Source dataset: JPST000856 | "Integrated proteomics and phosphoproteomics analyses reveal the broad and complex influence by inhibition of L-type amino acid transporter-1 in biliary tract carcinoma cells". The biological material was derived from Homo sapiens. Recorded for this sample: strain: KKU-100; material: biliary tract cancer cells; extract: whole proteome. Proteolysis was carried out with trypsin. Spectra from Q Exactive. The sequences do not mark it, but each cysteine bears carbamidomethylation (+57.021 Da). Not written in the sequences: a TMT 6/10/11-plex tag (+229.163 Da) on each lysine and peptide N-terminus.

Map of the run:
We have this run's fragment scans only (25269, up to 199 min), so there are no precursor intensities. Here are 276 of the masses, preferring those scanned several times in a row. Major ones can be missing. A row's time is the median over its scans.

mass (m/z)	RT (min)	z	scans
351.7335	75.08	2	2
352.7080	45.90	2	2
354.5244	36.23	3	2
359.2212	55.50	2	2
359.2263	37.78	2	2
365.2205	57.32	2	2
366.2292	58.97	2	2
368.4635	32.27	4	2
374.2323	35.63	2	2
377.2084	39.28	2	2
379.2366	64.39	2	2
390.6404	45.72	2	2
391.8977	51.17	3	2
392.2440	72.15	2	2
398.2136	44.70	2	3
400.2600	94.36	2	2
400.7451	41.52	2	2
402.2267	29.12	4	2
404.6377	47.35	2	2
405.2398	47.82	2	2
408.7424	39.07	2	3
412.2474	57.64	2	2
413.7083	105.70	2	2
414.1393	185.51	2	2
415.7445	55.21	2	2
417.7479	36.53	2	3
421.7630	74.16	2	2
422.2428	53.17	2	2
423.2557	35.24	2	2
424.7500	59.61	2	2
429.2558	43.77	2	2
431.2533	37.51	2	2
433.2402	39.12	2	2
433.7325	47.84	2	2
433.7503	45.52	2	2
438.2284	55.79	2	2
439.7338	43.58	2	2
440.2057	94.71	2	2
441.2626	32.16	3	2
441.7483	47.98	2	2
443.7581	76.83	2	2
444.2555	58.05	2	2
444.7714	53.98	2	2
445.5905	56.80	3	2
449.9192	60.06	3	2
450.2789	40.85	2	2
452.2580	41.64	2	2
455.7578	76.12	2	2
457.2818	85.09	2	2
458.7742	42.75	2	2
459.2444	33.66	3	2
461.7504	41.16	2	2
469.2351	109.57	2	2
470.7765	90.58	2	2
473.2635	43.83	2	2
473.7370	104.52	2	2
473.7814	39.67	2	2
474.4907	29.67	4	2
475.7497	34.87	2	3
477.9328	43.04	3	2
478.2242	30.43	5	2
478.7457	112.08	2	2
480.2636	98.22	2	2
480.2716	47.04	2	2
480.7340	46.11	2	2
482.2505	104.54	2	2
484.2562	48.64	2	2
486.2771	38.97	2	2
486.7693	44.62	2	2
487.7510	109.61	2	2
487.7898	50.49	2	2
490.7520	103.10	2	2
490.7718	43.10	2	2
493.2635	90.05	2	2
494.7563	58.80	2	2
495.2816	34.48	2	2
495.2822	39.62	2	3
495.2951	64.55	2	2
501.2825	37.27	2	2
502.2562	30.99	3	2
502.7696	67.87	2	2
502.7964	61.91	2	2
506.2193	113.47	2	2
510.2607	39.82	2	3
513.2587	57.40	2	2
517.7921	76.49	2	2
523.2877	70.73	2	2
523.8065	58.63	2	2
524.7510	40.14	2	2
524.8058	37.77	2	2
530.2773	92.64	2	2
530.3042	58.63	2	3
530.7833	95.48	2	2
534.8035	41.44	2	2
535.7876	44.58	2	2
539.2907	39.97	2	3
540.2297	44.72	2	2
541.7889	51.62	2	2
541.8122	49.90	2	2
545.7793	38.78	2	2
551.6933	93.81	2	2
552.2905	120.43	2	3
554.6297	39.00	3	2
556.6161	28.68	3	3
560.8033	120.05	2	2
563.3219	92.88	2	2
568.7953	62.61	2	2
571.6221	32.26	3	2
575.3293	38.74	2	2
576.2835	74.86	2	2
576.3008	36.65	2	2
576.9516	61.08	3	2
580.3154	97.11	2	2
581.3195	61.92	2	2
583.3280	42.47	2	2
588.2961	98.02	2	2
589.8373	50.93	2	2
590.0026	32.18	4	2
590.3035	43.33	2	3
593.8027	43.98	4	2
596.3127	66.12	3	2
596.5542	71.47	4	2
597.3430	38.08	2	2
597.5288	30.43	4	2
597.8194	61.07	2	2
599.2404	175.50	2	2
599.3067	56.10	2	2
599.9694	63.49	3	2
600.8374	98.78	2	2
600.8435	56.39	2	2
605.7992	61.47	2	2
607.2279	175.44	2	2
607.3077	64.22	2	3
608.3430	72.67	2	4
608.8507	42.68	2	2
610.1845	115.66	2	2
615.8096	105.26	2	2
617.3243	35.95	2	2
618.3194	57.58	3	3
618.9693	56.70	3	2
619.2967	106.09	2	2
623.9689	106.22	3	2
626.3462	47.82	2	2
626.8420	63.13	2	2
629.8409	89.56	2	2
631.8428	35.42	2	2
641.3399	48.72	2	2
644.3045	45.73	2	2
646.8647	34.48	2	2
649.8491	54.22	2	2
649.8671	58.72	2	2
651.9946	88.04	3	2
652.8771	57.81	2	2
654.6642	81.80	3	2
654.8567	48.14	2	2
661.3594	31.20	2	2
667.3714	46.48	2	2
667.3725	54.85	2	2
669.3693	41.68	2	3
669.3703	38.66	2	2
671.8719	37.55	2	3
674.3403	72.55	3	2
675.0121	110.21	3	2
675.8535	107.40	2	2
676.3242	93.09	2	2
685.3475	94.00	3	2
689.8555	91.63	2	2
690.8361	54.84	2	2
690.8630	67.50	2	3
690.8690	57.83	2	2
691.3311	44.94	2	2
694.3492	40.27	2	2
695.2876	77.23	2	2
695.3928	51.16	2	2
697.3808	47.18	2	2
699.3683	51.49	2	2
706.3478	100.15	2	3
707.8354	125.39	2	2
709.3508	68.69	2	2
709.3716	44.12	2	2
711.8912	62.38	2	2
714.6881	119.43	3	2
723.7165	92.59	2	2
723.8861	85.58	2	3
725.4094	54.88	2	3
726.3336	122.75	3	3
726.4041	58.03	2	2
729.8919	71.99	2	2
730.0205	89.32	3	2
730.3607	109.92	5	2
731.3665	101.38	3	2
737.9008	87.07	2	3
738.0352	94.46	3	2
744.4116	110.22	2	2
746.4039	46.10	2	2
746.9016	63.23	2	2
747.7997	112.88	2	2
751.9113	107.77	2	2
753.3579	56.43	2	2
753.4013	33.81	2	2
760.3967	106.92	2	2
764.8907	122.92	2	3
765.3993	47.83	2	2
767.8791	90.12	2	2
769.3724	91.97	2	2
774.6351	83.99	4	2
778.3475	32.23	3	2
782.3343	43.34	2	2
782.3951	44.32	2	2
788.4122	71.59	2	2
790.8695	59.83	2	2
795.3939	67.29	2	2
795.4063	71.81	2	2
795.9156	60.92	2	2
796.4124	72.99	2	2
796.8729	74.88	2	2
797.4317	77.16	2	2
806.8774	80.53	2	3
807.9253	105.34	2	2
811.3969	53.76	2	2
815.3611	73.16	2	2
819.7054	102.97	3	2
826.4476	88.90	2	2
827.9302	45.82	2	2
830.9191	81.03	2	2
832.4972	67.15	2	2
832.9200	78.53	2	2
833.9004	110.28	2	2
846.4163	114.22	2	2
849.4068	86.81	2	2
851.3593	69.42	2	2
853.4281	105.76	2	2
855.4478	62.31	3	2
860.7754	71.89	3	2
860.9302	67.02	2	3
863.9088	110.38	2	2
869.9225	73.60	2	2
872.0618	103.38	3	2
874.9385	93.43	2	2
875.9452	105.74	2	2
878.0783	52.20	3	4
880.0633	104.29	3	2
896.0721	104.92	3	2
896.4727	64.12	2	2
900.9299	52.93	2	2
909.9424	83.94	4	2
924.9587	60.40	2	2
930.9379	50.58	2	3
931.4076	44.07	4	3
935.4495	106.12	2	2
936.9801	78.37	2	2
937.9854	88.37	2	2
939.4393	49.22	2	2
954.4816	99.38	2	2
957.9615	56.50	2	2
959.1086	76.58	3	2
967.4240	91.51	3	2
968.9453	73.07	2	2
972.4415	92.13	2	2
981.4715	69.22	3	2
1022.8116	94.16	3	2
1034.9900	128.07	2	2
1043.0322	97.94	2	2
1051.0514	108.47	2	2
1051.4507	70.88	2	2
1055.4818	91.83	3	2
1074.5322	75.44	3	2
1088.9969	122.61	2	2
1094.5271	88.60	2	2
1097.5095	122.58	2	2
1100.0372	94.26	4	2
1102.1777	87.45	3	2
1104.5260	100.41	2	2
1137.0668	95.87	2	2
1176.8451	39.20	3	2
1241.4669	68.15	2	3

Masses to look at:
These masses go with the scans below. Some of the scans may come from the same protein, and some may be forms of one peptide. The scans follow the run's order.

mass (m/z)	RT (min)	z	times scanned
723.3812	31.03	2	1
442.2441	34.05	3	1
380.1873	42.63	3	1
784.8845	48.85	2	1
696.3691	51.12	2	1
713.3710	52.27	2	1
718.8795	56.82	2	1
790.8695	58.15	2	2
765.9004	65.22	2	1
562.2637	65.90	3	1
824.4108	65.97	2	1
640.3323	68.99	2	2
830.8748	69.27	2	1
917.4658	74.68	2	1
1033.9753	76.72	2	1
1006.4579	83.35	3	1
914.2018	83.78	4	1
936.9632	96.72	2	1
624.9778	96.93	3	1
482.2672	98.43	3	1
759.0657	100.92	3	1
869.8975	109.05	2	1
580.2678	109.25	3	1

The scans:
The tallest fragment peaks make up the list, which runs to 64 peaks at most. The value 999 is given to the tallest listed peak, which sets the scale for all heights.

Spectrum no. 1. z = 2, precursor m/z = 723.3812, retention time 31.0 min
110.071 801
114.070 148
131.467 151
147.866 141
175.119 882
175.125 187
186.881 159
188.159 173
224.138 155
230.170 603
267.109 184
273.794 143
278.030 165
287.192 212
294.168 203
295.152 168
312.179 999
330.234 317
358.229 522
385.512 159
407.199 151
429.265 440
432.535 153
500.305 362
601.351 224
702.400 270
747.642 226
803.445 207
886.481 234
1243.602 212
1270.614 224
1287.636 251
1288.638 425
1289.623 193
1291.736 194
Peptide: GAAATTTTTEHR
Confidence: high
Alternatives: none
From: Serine/threonine-protein kinase WNK1 (WNK1, Q9H4A3)
Assignments: 175.119 = y1; 312.179 = y2; 287.192 = b1; 358.229 = b2; 429.265 = b3; 500.305 = b4; 601.351 = b5; 702.400 = b6; 803.445 = b7; 294.168 = y2-H2O; 295.152 = y2-NH3; 886.481 = b8-H2O; 330.234 = a2; 267.109 = int(EH); 110.071 = H immonium; 230.170 = intact tag

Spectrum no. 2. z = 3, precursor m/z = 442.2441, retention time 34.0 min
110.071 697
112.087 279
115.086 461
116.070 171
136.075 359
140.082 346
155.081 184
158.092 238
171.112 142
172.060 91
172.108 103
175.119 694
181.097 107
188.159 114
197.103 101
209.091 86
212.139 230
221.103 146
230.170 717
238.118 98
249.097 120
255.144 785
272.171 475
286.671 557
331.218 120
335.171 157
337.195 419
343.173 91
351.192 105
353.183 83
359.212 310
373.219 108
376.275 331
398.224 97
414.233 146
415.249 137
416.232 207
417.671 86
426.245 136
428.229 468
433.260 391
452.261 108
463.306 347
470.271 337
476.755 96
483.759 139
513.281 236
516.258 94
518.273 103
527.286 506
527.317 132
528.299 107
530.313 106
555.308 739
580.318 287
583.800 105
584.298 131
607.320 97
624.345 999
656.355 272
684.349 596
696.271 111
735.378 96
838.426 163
Peptide: EGREPGPTPR
Confidence: high
Alternatives: none
From: Anion exchange protein 2 (SLC4A2, P04920)
Assignments: 175.119 = y1; 272.171 = y2; 373.219 = y3; 470.271 = y4; 624.345 = y6; 483.759 = y9 2+; 359.212 = b1; 416.232 = b2; 286.671 = b3 2+; 351.192 = b4 2+; 428.229 = b6 2+; 476.755 = b7 2+; 158.092 = y1-NH3; 255.144 = y2-NH3; 452.261 = y4-H2O; 607.320 = y6-NH3; 735.378 = y7-H2O; 398.224 = b2-H2O; 555.308 = b3-NH3; 684.349 = b4-NH3; 838.426 = b6-NH3; 518.273 = b8-H2O 2+; 331.218 = a1; 155.081 = int(PG); 343.173 = int(GRE); 353.183 = int(PGPT); 112.087 = R-NH3 immonium; 230.170 = intact tag

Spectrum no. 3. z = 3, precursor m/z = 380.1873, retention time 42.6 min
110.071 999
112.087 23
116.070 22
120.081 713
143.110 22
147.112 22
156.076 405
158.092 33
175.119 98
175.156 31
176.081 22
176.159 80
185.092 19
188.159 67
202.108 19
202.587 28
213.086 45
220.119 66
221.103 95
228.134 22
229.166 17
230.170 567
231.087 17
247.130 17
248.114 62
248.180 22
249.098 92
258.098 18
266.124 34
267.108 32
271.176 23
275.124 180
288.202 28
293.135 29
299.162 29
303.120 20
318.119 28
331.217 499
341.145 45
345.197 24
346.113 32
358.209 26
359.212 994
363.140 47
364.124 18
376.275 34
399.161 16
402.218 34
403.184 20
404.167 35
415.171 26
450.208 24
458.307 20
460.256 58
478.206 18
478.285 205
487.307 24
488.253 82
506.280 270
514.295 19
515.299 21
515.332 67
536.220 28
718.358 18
Peptide: EFPDQHH
Confidence: high
Alternatives: none
From: NADH dehydrogenase [ubiquinone] 1 beta subcomplex subunit 6 (NDUFB6, O95139)
Assignments: 156.076 = y1; 293.135 = y2; 536.220 = y4; 359.212 = b1; 506.280 = b2; 718.358 = b4; 275.124 = y2-H2O; 403.184 = y3-H2O; 404.167 = y3-NH3; 202.587 = y3-NH3 2+; 331.217 = a1; 478.285 = a2; 185.092 = int(PD-CO); 213.086 = int(PD); 266.124 = int(QH); 341.145 = int(PDQ); 478.206 = int(PDQH); 110.071 = H immonium; 120.081 = F immonium; 230.170 = intact tag

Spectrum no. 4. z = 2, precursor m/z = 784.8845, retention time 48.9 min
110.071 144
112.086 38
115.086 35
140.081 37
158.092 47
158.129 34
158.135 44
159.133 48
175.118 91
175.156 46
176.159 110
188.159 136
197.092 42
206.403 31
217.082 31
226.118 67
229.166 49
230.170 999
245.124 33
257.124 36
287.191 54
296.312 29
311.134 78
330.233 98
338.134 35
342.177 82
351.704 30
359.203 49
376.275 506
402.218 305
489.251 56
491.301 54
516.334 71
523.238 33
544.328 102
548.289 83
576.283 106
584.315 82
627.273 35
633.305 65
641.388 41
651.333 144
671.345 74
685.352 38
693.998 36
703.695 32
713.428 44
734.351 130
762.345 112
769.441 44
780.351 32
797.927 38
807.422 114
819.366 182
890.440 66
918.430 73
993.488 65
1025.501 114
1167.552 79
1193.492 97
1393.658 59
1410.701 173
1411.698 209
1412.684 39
Peptide: GDSSGEGVCDK
Confidence: high
Alternatives: none
From: Melanotransferrin (MELTF, P08582)
Assignments: 376.275 = y1; 491.301 = y2; 651.333 = y3; 807.422 = y5; 993.488 = y7; 1167.552 = y9; 287.191 = b1; 402.218 = b2; 489.251 = b3; 576.283 = b4; 633.305 = b5; 762.345 = b6; 819.366 = b7; 918.430 = b8; 1193.492 = b10; 548.289 = a4; 734.351 = a6; 890.440 = a8; 230.170 = intact tag

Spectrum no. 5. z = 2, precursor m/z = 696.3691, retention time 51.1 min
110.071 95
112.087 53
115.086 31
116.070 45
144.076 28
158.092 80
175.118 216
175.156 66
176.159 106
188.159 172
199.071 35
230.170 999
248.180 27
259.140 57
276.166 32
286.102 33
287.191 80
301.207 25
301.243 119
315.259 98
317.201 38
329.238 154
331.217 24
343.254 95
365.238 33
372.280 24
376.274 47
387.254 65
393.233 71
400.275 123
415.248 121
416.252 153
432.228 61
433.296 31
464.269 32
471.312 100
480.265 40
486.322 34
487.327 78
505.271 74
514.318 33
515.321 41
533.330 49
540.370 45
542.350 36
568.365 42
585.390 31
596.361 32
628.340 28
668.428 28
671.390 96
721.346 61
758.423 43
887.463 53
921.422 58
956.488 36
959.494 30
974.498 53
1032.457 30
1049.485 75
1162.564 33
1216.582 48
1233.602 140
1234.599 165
Peptide: LQAESESAATR
Confidence: high
Alternatives: none
From: Signal-induced proliferation-associated protein 1 (SIPA1, Q96FS4)
Assignments: 175.118 = y1; 276.166 = y2; 505.271 = y5; 721.346 = y7; 921.422 = y9; 1049.485 = y10; 343.254 = b1; 471.312 = b2; 542.350 = b3; 671.390 = b4; 758.423 = b5; 887.463 = b6; 974.498 = b7; 158.092 = y1-NH3; 259.140 = y2-NH3; 1032.457 = y10-NH3; 956.488 = b7-H2O; 315.259 = a1; 112.087 = R-NH3 immonium; 230.170 = intact tag

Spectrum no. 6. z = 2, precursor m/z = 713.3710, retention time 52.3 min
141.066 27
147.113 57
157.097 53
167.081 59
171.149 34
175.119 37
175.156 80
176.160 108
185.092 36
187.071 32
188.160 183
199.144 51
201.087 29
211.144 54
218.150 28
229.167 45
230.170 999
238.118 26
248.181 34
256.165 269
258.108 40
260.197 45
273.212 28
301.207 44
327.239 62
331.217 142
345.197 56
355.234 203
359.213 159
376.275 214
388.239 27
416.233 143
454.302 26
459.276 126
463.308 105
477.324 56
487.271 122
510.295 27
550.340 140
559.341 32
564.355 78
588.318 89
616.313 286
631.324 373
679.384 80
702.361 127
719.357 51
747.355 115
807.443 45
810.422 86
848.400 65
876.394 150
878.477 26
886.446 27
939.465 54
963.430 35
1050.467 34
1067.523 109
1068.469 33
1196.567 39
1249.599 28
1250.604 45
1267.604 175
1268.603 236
Peptide: EGAEMESSK
Confidence: high
Alternatives: none
From: Nucleotide exchange factor SIL1 (SIL1, Q9H173)
Assignments: 376.275 = y1; 463.308 = y2; 550.340 = y3; 679.384 = y4; 810.422 = y5; 939.465 = y6; 1067.523 = y8; 359.213 = b1; 416.233 = b2; 487.271 = b3; 616.313 = b4; 747.355 = b5; 876.394 = b6; 963.430 = b7; 1050.467 = b8; 331.217 = a1; 388.239 = a2; 459.276 = a3; 588.318 = a4; 719.357 = a5; 848.400 = a6; 258.108 = int(GAE); 230.170 = intact tag

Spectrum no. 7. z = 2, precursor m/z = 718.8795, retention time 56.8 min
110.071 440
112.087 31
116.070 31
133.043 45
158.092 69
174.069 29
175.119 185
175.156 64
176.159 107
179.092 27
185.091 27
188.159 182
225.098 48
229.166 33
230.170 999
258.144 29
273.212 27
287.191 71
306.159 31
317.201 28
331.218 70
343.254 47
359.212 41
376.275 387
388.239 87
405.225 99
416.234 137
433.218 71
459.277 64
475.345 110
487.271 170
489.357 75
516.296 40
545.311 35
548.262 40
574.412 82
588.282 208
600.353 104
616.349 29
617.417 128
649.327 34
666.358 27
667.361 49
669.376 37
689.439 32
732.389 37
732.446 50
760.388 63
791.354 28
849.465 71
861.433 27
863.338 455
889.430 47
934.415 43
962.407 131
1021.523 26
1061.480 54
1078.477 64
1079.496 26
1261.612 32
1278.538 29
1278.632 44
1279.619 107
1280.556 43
Peptide: GEGDCDVVK
Confidence: high
Alternatives: none
From: S-adenosyl-L-methionine-dependent tRNA 4-demethylwyosine synthase TYW1B (TYW1B, Q6NUM6) (or a close relative)
Assignments: 376.275 = y1; 475.345 = y2; 574.412 = y3; 689.439 = y4; 849.465 = y5; 1021.523 = y7; 287.191 = b1; 416.234 = b2; 588.282 = b4; 863.338 = b6; 962.407 = b7; 1061.480 = b8; 388.239 = a2; 934.415 = a7; 133.043 = C(cam) immonium; 230.170 = intact tag

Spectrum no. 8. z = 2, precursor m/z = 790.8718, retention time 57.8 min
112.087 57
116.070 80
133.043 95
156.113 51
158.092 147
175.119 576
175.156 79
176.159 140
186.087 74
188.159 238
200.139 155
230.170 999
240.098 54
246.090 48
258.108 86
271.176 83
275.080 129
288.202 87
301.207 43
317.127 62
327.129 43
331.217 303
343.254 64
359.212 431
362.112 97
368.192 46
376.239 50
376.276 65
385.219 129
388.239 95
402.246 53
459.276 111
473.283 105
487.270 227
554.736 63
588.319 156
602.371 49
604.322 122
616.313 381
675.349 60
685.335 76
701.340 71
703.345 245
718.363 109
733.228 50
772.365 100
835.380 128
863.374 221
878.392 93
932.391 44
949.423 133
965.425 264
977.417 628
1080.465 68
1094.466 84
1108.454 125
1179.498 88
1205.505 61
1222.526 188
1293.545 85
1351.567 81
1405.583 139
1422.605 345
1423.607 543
Peptide: EQESCNMANIR
Confidence: high
Alternatives: none
From: U3 small nucleolar RNA-associated protein 6 homolog (UTP6, Q9NYH9)
Assignments: 175.119 = y1; 288.202 = y2; 402.246 = y3; 473.283 = y4; 604.322 = y5; 718.363 = y6; 878.392 = y7; 965.425 = y8; 1094.466 = y9; 1222.526 = y10; 359.212 = b1; 487.270 = b2; 616.313 = b3; 703.345 = b4; 863.374 = b5; 977.417 = b6; 1108.454 = b7; 1179.498 = b8; 1293.545 = b9; 158.092 = y1-NH3; 271.176 = y2-NH3; 385.219 = y3-NH3; 701.340 = y6-NH3; 1205.505 = y10-NH3; 685.335 = b4-H2O; 331.217 = a1; 459.276 = a2; 588.319 = a3; 675.349 = a4; 835.380 = a5; 949.423 = a6; 1080.465 = a7; 186.087 = int(AN); 240.098 = int(QE-H2O); 246.090 = int(NM); 258.108 = int(QE); 275.080 = int(CN); 317.127 = int(NMA); 362.112 = int(SCN); 112.087 = R-NH3 immonium; 133.043 = C(cam) immonium; 230.170 = intact tag

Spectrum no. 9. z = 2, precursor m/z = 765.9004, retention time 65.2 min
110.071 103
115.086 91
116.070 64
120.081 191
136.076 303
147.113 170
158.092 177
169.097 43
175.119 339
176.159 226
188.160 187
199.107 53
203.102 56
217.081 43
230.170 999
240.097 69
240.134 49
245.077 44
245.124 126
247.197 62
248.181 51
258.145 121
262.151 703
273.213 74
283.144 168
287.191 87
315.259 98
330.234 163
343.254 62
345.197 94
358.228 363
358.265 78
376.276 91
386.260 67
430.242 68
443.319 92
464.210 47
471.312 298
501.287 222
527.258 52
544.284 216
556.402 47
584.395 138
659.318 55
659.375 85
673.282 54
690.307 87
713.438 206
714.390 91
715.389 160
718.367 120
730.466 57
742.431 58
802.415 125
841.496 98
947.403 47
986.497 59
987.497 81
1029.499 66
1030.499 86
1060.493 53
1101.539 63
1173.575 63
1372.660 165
Peptide: QLLEQPESDSR
Confidence: high
Alternatives: none
From: Utrophin (UTRN, P46939)
Assignments: 175.119 = y1; 262.151 = y2; 464.210 = y4; 690.307 = y6; 947.403 = y8; 1060.493 = y9; 1173.575 = y10; 358.228 = b1; 471.312 = b2; 584.395 = b3; 713.438 = b4; 841.496 = b5; 158.092 = y1-NH3; 245.124 = y2-NH3; 673.282 = y6-NH3; 330.234 = a1; 443.319 = a2; 556.402 = a3; 230.170 = intact tag

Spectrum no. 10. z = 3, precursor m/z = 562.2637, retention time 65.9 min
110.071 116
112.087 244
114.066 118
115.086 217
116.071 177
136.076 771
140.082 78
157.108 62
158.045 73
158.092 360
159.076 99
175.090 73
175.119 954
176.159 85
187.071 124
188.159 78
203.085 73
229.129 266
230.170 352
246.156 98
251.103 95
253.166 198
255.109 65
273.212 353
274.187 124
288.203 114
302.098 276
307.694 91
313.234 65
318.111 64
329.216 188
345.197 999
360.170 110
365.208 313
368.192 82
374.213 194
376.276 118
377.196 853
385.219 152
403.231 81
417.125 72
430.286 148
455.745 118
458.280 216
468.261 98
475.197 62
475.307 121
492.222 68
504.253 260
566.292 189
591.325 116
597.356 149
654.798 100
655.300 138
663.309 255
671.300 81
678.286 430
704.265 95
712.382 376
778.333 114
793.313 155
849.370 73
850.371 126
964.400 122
Peptide: DIRDYN(+0.98)DADMAR
Confidence: high
Alternatives: none
From: LRP chaperone MESD (MESD, Q14696)
Assignments: 175.119 = y1; 246.156 = y2; 377.196 = y3; 492.222 = y4; 678.286 = y6; 793.313 = y7; 345.197 = b1; 458.280 = b2; 307.694 = b3 2+; 365.208 = b4 2+; 504.253 = b6 2+; 654.798 = b9 2+; 157.108 = y1-H2O; 158.092 = y1-NH3; 229.129 = y2-NH3; 360.170 = y3-NH3; 475.197 = y4-NH3; 597.356 = b3-NH3; 712.382 = b4-NH3; 430.286 = a2; 159.076 = int(DA-CO); 175.090 = int(MA-CO); 187.071 = int(DA); 203.085 = int(MA); 302.098 = int(N(+0.98)DA); 318.111 = int(ADM); 385.219 = int(IRD); 417.125 = int(N(+0.98)DAD); 112.087 = R-NH3 immonium; 136.076 = Y immonium; 230.170 = intact tag; 655.300 = b9 2+ M+1

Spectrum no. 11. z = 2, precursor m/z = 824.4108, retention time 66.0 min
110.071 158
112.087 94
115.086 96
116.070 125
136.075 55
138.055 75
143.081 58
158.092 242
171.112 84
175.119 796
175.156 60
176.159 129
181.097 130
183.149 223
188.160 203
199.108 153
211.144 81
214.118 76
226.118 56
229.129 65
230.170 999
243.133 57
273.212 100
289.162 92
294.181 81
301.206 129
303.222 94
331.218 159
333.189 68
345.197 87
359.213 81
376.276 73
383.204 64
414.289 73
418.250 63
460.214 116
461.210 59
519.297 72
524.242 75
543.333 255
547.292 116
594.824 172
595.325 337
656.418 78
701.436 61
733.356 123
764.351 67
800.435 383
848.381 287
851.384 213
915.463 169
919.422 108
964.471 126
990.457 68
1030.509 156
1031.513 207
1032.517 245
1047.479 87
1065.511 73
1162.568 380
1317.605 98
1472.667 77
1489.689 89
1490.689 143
Peptide: TSEADDAAGAAAAAAR
Confidence: high
Alternatives: none
From: Junction-mediating and -regulatory protein (JMY, Q8N9B5)
Assignments: 175.119 = y1; 800.435 = y10; 915.463 = y11; 1317.605 = y15; 331.218 = b1; 418.250 = b2; 547.292 = b3; 733.356 = b5; 848.381 = b6; 919.422 = b7; 990.457 = b8; 1047.479 = b9; 158.092 = y1-NH3; 229.129 = y2-NH3; 303.222 = a1; 519.297 = a3; 214.118 = int(AAA); 112.087 = R-NH3 immonium; 230.170 = intact tag

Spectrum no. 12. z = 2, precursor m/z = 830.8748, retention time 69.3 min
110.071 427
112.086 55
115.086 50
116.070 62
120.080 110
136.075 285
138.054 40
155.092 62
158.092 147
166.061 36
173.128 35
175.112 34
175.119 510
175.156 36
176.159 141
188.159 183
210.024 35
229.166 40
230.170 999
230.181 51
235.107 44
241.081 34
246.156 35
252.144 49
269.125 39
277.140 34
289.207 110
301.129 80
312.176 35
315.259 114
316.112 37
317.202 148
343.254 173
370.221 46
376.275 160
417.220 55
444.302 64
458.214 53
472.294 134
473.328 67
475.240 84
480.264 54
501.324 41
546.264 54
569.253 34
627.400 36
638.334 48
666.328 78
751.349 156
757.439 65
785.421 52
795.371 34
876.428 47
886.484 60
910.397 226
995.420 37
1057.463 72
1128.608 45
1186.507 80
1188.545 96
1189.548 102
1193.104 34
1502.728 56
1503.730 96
Peptide: SYGEEDFEYHR
Confidence: high
Alternatives: none
From: Anion exchange protein 2 (SLC4A2, P04920)
Assignments: 175.119 = y1; 312.176 = y2; 475.240 = y3; 751.349 = y5; 995.420 = y7; 317.202 = b1; 480.264 = b2; 666.328 = b4; 795.371 = b5; 910.397 = b6; 1057.463 = b7; 1186.507 = b8; 158.092 = y1-NH3; 458.214 = y3-NH3; 289.207 = a1; 638.334 = a4; 301.129 = int(YH); 316.112 = int(GEE); 110.071 = H immonium; 112.086 = R-NH3 immonium; 120.080 = F immonium; 136.075 = Y immonium; 230.170 = intact tag

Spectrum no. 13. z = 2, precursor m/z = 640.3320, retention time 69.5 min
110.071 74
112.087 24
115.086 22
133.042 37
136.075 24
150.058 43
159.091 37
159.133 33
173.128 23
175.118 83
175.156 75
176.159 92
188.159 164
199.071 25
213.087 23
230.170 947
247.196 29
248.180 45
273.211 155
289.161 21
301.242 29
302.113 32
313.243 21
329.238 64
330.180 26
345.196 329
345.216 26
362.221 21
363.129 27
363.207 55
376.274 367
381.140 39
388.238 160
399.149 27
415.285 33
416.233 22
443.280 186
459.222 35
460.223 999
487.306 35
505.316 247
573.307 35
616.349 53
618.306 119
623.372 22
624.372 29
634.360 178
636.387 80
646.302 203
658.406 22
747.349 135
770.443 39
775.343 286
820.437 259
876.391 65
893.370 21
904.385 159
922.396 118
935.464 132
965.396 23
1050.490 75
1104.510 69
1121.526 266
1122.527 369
Peptide: no confident match

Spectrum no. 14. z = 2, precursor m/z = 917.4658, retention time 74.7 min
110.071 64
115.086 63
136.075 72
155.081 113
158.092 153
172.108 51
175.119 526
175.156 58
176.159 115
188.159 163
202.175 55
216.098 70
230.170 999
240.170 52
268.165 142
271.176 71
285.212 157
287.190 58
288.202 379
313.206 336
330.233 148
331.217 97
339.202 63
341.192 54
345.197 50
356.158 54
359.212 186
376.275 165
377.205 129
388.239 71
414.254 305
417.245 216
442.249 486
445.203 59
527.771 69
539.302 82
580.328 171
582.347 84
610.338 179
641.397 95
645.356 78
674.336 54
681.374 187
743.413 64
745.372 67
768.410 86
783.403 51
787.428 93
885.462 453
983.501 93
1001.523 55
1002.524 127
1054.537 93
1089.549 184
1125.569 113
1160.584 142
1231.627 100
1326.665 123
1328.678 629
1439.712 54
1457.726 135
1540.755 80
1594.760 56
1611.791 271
Peptide: M(+15.99)EPAASSQAAVEELR
Confidence: high
Alternatives: none
From: SH3 domain-containing kinase-binding protein 1 (SH3KBP1, Q96B97)
Assignments: 175.119 = y1; 288.202 = y2; 417.245 = y3; 645.356 = y5; 787.428 = y7; 1002.524 = y9; 1089.549 = y10; 1160.584 = y11; 1231.627 = y12; 1328.678 = y13; 1457.726 = y14; 377.205 = b1; 674.336 = b4; 745.372 = b5; 158.092 = y1-NH3; 271.176 = y2-NH3; 1439.712 = y14-H2O; 442.249 = b2-CH4SO; 539.302 = b3-CH4SO; 610.338 = b4-CH4SO; 681.374 = b5-CH4SO; 768.410 = b6-CH4SO; 983.501 = b8-CH4SO; 1054.537 = b9-CH4SO; 1125.569 = b10-CH4SO; 885.462 = p-CH4SO 2+; 230.170 = intact tag

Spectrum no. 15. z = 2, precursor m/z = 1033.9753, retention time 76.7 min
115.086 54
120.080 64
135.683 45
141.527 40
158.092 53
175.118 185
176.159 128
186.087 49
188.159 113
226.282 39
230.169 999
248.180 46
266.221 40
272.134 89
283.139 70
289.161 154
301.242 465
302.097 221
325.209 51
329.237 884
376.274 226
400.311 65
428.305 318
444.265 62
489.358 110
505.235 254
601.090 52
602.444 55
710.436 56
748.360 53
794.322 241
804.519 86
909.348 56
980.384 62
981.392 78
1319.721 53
Peptide: VVPGQFDDADSSDSENR
Confidence: high
Alternatives: none
From: Serine/threonine-protein kinase RIO1 (RIOK1, Q9BRS2)
Assignments: 175.118 = y1; 289.161 = y2; 505.235 = y4; 794.322 = y7; 909.348 = y8; 980.384 = y9; 329.237 = b1; 428.305 = b2; 710.436 = b5; 158.092 = y1-NH3; 272.134 = y2-NH3; 301.242 = a1; 400.311 = a2; 186.087 = int(GQ); 283.139 = int(PGQ); 302.097 = int(DDA); 120.080 = F immonium; 230.169 = intact tag

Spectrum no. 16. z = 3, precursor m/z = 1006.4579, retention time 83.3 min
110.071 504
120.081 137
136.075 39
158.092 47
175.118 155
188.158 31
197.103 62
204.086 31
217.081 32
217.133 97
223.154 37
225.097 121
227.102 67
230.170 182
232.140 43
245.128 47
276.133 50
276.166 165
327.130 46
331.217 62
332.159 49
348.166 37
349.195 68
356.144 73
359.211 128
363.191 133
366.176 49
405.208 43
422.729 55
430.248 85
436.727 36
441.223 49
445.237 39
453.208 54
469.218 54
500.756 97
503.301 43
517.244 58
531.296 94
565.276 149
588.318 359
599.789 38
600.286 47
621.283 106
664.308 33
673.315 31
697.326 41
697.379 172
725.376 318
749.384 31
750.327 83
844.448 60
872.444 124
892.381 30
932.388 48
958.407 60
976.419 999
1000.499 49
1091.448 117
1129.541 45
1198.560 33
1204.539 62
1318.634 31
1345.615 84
Peptide: EATGHFQESEPFSHIDPEESEETR
Confidence: high
Alternatives: none
From: Condensin complex subunit 1 (NCAPD2, Q15021)
Assignments: 175.118 = y1; 276.166 = y2; 405.208 = y3; 621.283 = y5; 750.327 = y6; 976.419 = y8; 1091.448 = y9; 1204.539 = y10; 359.211 = b1; 430.248 = b2; 531.296 = b3; 588.318 = b4; 725.376 = b5; 363.191 = b5 2+; 872.444 = b6; 436.727 = b6 2+; 1000.499 = b7; 500.756 = b7 2+; 1129.541 = b8; 565.276 = b8 2+; 1345.615 = b10; 673.315 = b10 2+; 158.092 = y1-NH3; 958.407 = y8-H2O; 1198.560 = b9-H2O; 599.789 = b9-H2O 2+; 664.308 = b10-H2O 2+; 331.217 = a1; 503.301 = a3; 697.379 = a5; 844.448 = a6; 197.103 = int(SH-CO); 217.081 = int(ES); 217.133 = int(PF-CO); 225.097 = int(SH); 227.102 = int(EP); 245.128 = int(PF); 276.133 = int(FQ); 332.159 = int(PFS); 356.144 = int(PEE); 366.176 = int(HID); 453.208 = int(SHID); 469.218 = int(PFSH); 697.326 = int(PFSHID); 110.071 = H immonium; 120.081 = F immonium; 230.170 = intact tag; 600.286 = b9-H2O 2+ M+1

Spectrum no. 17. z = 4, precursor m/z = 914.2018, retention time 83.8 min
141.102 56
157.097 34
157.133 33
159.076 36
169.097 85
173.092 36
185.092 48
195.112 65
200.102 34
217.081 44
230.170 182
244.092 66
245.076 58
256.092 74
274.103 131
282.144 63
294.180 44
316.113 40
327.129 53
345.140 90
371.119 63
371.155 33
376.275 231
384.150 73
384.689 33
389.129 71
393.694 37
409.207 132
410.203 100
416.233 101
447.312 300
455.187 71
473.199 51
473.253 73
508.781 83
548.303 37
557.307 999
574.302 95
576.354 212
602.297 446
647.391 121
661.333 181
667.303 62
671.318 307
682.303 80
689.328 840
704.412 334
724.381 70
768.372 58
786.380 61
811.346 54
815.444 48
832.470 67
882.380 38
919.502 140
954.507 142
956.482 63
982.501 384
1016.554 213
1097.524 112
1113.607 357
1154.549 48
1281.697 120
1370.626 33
Peptide: no confident match

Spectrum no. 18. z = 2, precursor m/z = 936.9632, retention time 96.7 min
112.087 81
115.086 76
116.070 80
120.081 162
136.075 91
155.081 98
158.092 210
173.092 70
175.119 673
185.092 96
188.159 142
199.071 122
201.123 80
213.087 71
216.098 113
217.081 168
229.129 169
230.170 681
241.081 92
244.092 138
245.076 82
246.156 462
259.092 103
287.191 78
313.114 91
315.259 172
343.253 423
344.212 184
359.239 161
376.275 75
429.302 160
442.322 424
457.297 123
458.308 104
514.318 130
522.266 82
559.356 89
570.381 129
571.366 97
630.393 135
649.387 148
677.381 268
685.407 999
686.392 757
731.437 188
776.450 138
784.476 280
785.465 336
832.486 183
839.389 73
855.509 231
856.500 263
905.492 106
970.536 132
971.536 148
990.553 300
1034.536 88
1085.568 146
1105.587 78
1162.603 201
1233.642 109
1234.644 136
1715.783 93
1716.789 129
Peptide: GGLGYVEETSEFEAR
Confidence: high
Alternatives: none
From: Tyrosine-protein kinase BAZ1B (BAZ1B, Q9UIG0)
Assignments: 175.119 = y1; 246.156 = y2; 522.266 = y4; 839.389 = y7; 287.191 = b1; 344.212 = b2; 457.297 = b3; 514.318 = b4; 677.381 = b5; 776.450 = b6; 905.492 = b7; 1034.536 = b8; 158.092 = y1-NH3; 229.129 = y2-NH3; 429.302 = a3; 649.387 = a5; 112.087 = R-NH3 immonium; 120.081 = F immonium; 136.075 = Y immonium; 230.170 = intact tag

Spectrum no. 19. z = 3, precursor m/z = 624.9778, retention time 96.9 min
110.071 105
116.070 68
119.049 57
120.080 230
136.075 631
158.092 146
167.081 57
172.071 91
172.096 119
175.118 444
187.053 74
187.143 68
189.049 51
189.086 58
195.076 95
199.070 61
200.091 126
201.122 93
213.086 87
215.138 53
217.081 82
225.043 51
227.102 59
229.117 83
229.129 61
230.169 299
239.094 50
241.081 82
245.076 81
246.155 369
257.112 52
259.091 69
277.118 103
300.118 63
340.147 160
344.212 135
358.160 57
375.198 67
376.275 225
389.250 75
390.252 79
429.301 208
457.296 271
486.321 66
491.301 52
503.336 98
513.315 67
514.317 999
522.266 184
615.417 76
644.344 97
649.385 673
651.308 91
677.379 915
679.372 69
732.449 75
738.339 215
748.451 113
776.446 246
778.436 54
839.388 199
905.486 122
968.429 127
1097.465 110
Same neutral mass as scan 18, at another charge and at about the same time. Recurring here: that scan's b4, b5, b6, b7, y1, y2, y4 and y7.
Peptide: GGLGYVEETSEFEAR
Confidence: high
Alternatives: none
From: Tyrosine-protein kinase BAZ1B (BAZ1B, Q9UIG0)
Assignments: 175.118 = y1; 246.155 = y2; 375.198 = y3; 522.266 = y4; 651.308 = y5; 738.339 = y6; 839.388 = y7; 968.429 = y8; 1097.465 = y9; 344.212 = b2; 457.296 = b3; 514.317 = b4; 677.379 = b5; 776.446 = b6; 905.486 = b7; 158.092 = y1-NH3; 229.129 = y2-NH3; 429.301 = a3; 486.321 = a4; 649.385 = a5; 748.451 = a6; 189.086 = int(TS); 199.070 = int(SE-H2O); 201.122 = int(VE-CO); 217.081 = int(SE); 229.117 = int(VE); 241.081 = int(EE-H2O); 259.091 = int(EE); 277.118 = int(EF); 340.147 = int(VEE-H2O); 358.160 = int(VEE); 120.080 = F immonium; 136.075 = Y immonium; 230.169 = intact tag

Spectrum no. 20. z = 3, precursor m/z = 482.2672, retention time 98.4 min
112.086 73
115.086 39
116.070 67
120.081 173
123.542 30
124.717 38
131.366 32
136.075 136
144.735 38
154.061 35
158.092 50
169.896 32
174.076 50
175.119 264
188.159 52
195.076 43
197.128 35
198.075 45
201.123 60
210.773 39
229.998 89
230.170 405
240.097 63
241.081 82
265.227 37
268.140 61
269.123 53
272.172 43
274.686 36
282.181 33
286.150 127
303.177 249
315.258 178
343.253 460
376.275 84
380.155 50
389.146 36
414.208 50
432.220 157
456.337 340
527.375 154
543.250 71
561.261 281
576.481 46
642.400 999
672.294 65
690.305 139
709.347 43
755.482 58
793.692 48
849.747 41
Peptide: IIADLEEEQR
Confidence: high
Alternatives: none
From: Utrophin (UTRN, P46939)
Assignments: 175.119 = y1; 303.177 = y2; 432.220 = y3; 561.261 = y4; 690.305 = y5; 343.253 = b1; 456.337 = b2; 527.375 = b3; 642.400 = b4; 755.482 = b5; 158.092 = y1-NH3; 286.150 = y2-NH3; 414.208 = y3-H2O; 543.250 = y4-H2O; 672.294 = y5-H2O; 315.258 = a1; 112.086 = R-NH3 immonium; 230.170 = intact tag

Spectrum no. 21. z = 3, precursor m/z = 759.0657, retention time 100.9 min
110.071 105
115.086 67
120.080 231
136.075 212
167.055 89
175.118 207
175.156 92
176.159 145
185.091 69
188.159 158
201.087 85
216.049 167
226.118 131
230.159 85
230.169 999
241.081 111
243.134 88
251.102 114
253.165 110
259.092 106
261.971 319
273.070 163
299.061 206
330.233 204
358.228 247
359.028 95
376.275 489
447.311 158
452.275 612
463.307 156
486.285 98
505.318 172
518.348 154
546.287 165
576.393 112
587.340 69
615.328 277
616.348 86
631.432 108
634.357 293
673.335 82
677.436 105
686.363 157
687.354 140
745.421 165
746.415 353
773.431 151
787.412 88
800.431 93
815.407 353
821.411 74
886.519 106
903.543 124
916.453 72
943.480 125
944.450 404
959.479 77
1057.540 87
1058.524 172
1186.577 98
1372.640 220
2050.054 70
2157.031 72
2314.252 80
Peptide: QQEAEELEADIREEK
Confidence: high
Alternatives: none
From: Tripartite motif-containing protein 5 (TRIM5, Q9C035)
Assignments: 376.275 = y1; 505.318 = y2; 253.165 = y2 2+; 634.357 = y3; 903.543 = y5; 452.275 = y5 2+; 959.479 = y14 2+; 358.228 = b1; 486.285 = b2; 615.328 = b3; 686.363 = b4; 815.407 = b5; 944.450 = b6; 1057.540 = b7; 1186.577 = b8; 1372.640 = b10; 821.411 = b12 2+; 616.348 = y3-H2O; 773.431 = y4-NH3; 886.519 = y5-NH3; 330.233 = a1; 787.412 = a5; 916.453 = a6; 201.087 = int(EA); 241.081 = int(EE-H2O); 243.134 = int(EL); 259.092 = int(EE); 230.169 = intact tag

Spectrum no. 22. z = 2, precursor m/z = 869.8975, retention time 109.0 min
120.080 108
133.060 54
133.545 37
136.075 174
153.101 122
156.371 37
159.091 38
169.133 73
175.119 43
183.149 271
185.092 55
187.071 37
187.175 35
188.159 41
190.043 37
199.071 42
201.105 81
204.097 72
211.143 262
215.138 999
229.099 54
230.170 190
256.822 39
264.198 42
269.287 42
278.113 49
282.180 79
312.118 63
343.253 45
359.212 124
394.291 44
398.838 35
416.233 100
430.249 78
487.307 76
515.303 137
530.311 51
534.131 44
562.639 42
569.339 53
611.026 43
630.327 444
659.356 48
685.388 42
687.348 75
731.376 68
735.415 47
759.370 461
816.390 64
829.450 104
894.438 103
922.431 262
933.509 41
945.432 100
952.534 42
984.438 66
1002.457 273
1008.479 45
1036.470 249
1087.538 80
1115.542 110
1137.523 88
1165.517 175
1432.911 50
Peptide: EGVDEYNEMPMPV
Confidence: high
Alternatives: none
From: Anion exchange protein 2 (SLC4A2, P04920)
Assignments: 215.138 = y2; 359.212 = b1; 416.233 = b2; 515.303 = b3; 630.327 = b4; 759.370 = b5; 922.431 = b6; 1036.470 = b7; 1165.517 = b8; 487.307 = a3; 731.376 = a5; 894.438 = a6; 1008.479 = a7; 1137.523 = a8; 201.105 = int(MP-CO); 229.099 = int(MP); 278.113 = int(YN); 136.075 = Y immonium; 230.170 = intact tag

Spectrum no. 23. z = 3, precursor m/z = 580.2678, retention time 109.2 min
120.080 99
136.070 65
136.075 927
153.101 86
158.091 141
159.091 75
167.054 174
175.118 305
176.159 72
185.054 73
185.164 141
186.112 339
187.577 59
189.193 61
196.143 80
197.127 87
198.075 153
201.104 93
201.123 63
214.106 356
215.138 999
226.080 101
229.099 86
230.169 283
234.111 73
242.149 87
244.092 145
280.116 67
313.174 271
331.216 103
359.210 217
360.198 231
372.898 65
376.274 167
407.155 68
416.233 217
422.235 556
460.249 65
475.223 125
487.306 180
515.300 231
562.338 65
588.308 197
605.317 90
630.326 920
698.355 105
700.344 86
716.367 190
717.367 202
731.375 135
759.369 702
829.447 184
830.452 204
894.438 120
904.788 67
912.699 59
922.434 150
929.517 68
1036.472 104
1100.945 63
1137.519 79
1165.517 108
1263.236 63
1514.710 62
The same neutral mass as scan 22, at another charge and at about the same time. The peaks in common include that scan's b2, b3, b4, b5, b6, b7, b8 and y2.
Peptide: EGVDEYNEMPMPV
Confidence: high
Alternatives: none
From: Anion exchange protein 2 (SLC4A2, P04920)
Assignments: 215.138 = y2; 359.210 = b1; 416.233 = b2; 515.300 = b3; 630.326 = b4; 759.369 = b5; 922.434 = b6; 1036.472 = b7; 1165.517 = b8; 197.127 = y2-H2O; 331.216 = a1; 487.306 = a3; 731.375 = a5; 894.438 = a6; 1137.519 = a8; 201.104 = int(MP-CO); 226.080 = int(NE-H2O); 229.099 = int(MP); 244.092 = int(NE); 407.155 = int(EYN); 136.075 = Y immonium; 230.169 = intact tag

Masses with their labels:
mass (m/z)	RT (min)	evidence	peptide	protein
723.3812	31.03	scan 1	GAAATTTTTEHR	WNK1
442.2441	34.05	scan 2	EGREPGPTPR	SLC4A2
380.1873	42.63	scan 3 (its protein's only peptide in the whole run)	EFPDQHH	NDUFB6 (rests on one peptide)
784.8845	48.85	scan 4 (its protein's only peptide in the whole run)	GDSSGEGVCDK	MELTF (rests on one peptide)
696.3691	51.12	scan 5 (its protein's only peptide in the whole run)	LQAESESAATR	SIPA1 (rests on one peptide)
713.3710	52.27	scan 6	EGAEMESSK	SIL1
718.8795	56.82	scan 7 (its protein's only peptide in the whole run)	GEGDCDVVK	TYW1B (or a close relative) (rests on one peptide)
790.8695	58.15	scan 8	EQESCNMANIR	UTP6
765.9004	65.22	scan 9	QLLEQPESDSR	UTRN
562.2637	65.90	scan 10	DIRDYN(+0.98)DADMAR	MESD
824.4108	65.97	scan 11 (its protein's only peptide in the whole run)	TSEADDAAGAAAAAAR	JMY (rests on one peptide)
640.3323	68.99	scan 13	unknown	-
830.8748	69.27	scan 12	SYGEEDFEYHR	SLC4A2
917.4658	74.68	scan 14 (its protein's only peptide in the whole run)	M(+15.99)EPAASSQAAVEELR	SH3KBP1 (rests on one peptide)
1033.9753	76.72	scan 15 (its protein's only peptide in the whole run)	VVPGQFDDADSSDSENR	RIOK1 (rests on one peptide)
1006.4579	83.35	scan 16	EATGHFQESEPFSHIDPEESEETR	NCAPD2
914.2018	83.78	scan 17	unknown	-
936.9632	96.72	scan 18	GGLGYVEETSEFEAR	BAZ1B
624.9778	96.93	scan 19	GGLGYVEETSEFEAR	BAZ1B
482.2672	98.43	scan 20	IIADLEEEQR	UTRN
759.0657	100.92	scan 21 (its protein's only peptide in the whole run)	QQEAEELEADIREEK	TRIM5 (rests on one peptide)
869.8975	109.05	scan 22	EGVDEYNEMPMPV	SLC4A2
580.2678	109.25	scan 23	EGVDEYNEMPMPV	SLC4A2

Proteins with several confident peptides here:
- Scans 2, 12, 22 and 23: 3 peptides of Anion exchange protein 2 (SLC4A2, P04920). These scans cover residues 65-75, 302-311 and 1229-1241 of its 1241 residues.
- Scans 9 and 20: 2 peptides of Utrophin (UTRN, P46939). These scans cover residues 3266-3275 and 3351-3361 of its 3433 residues.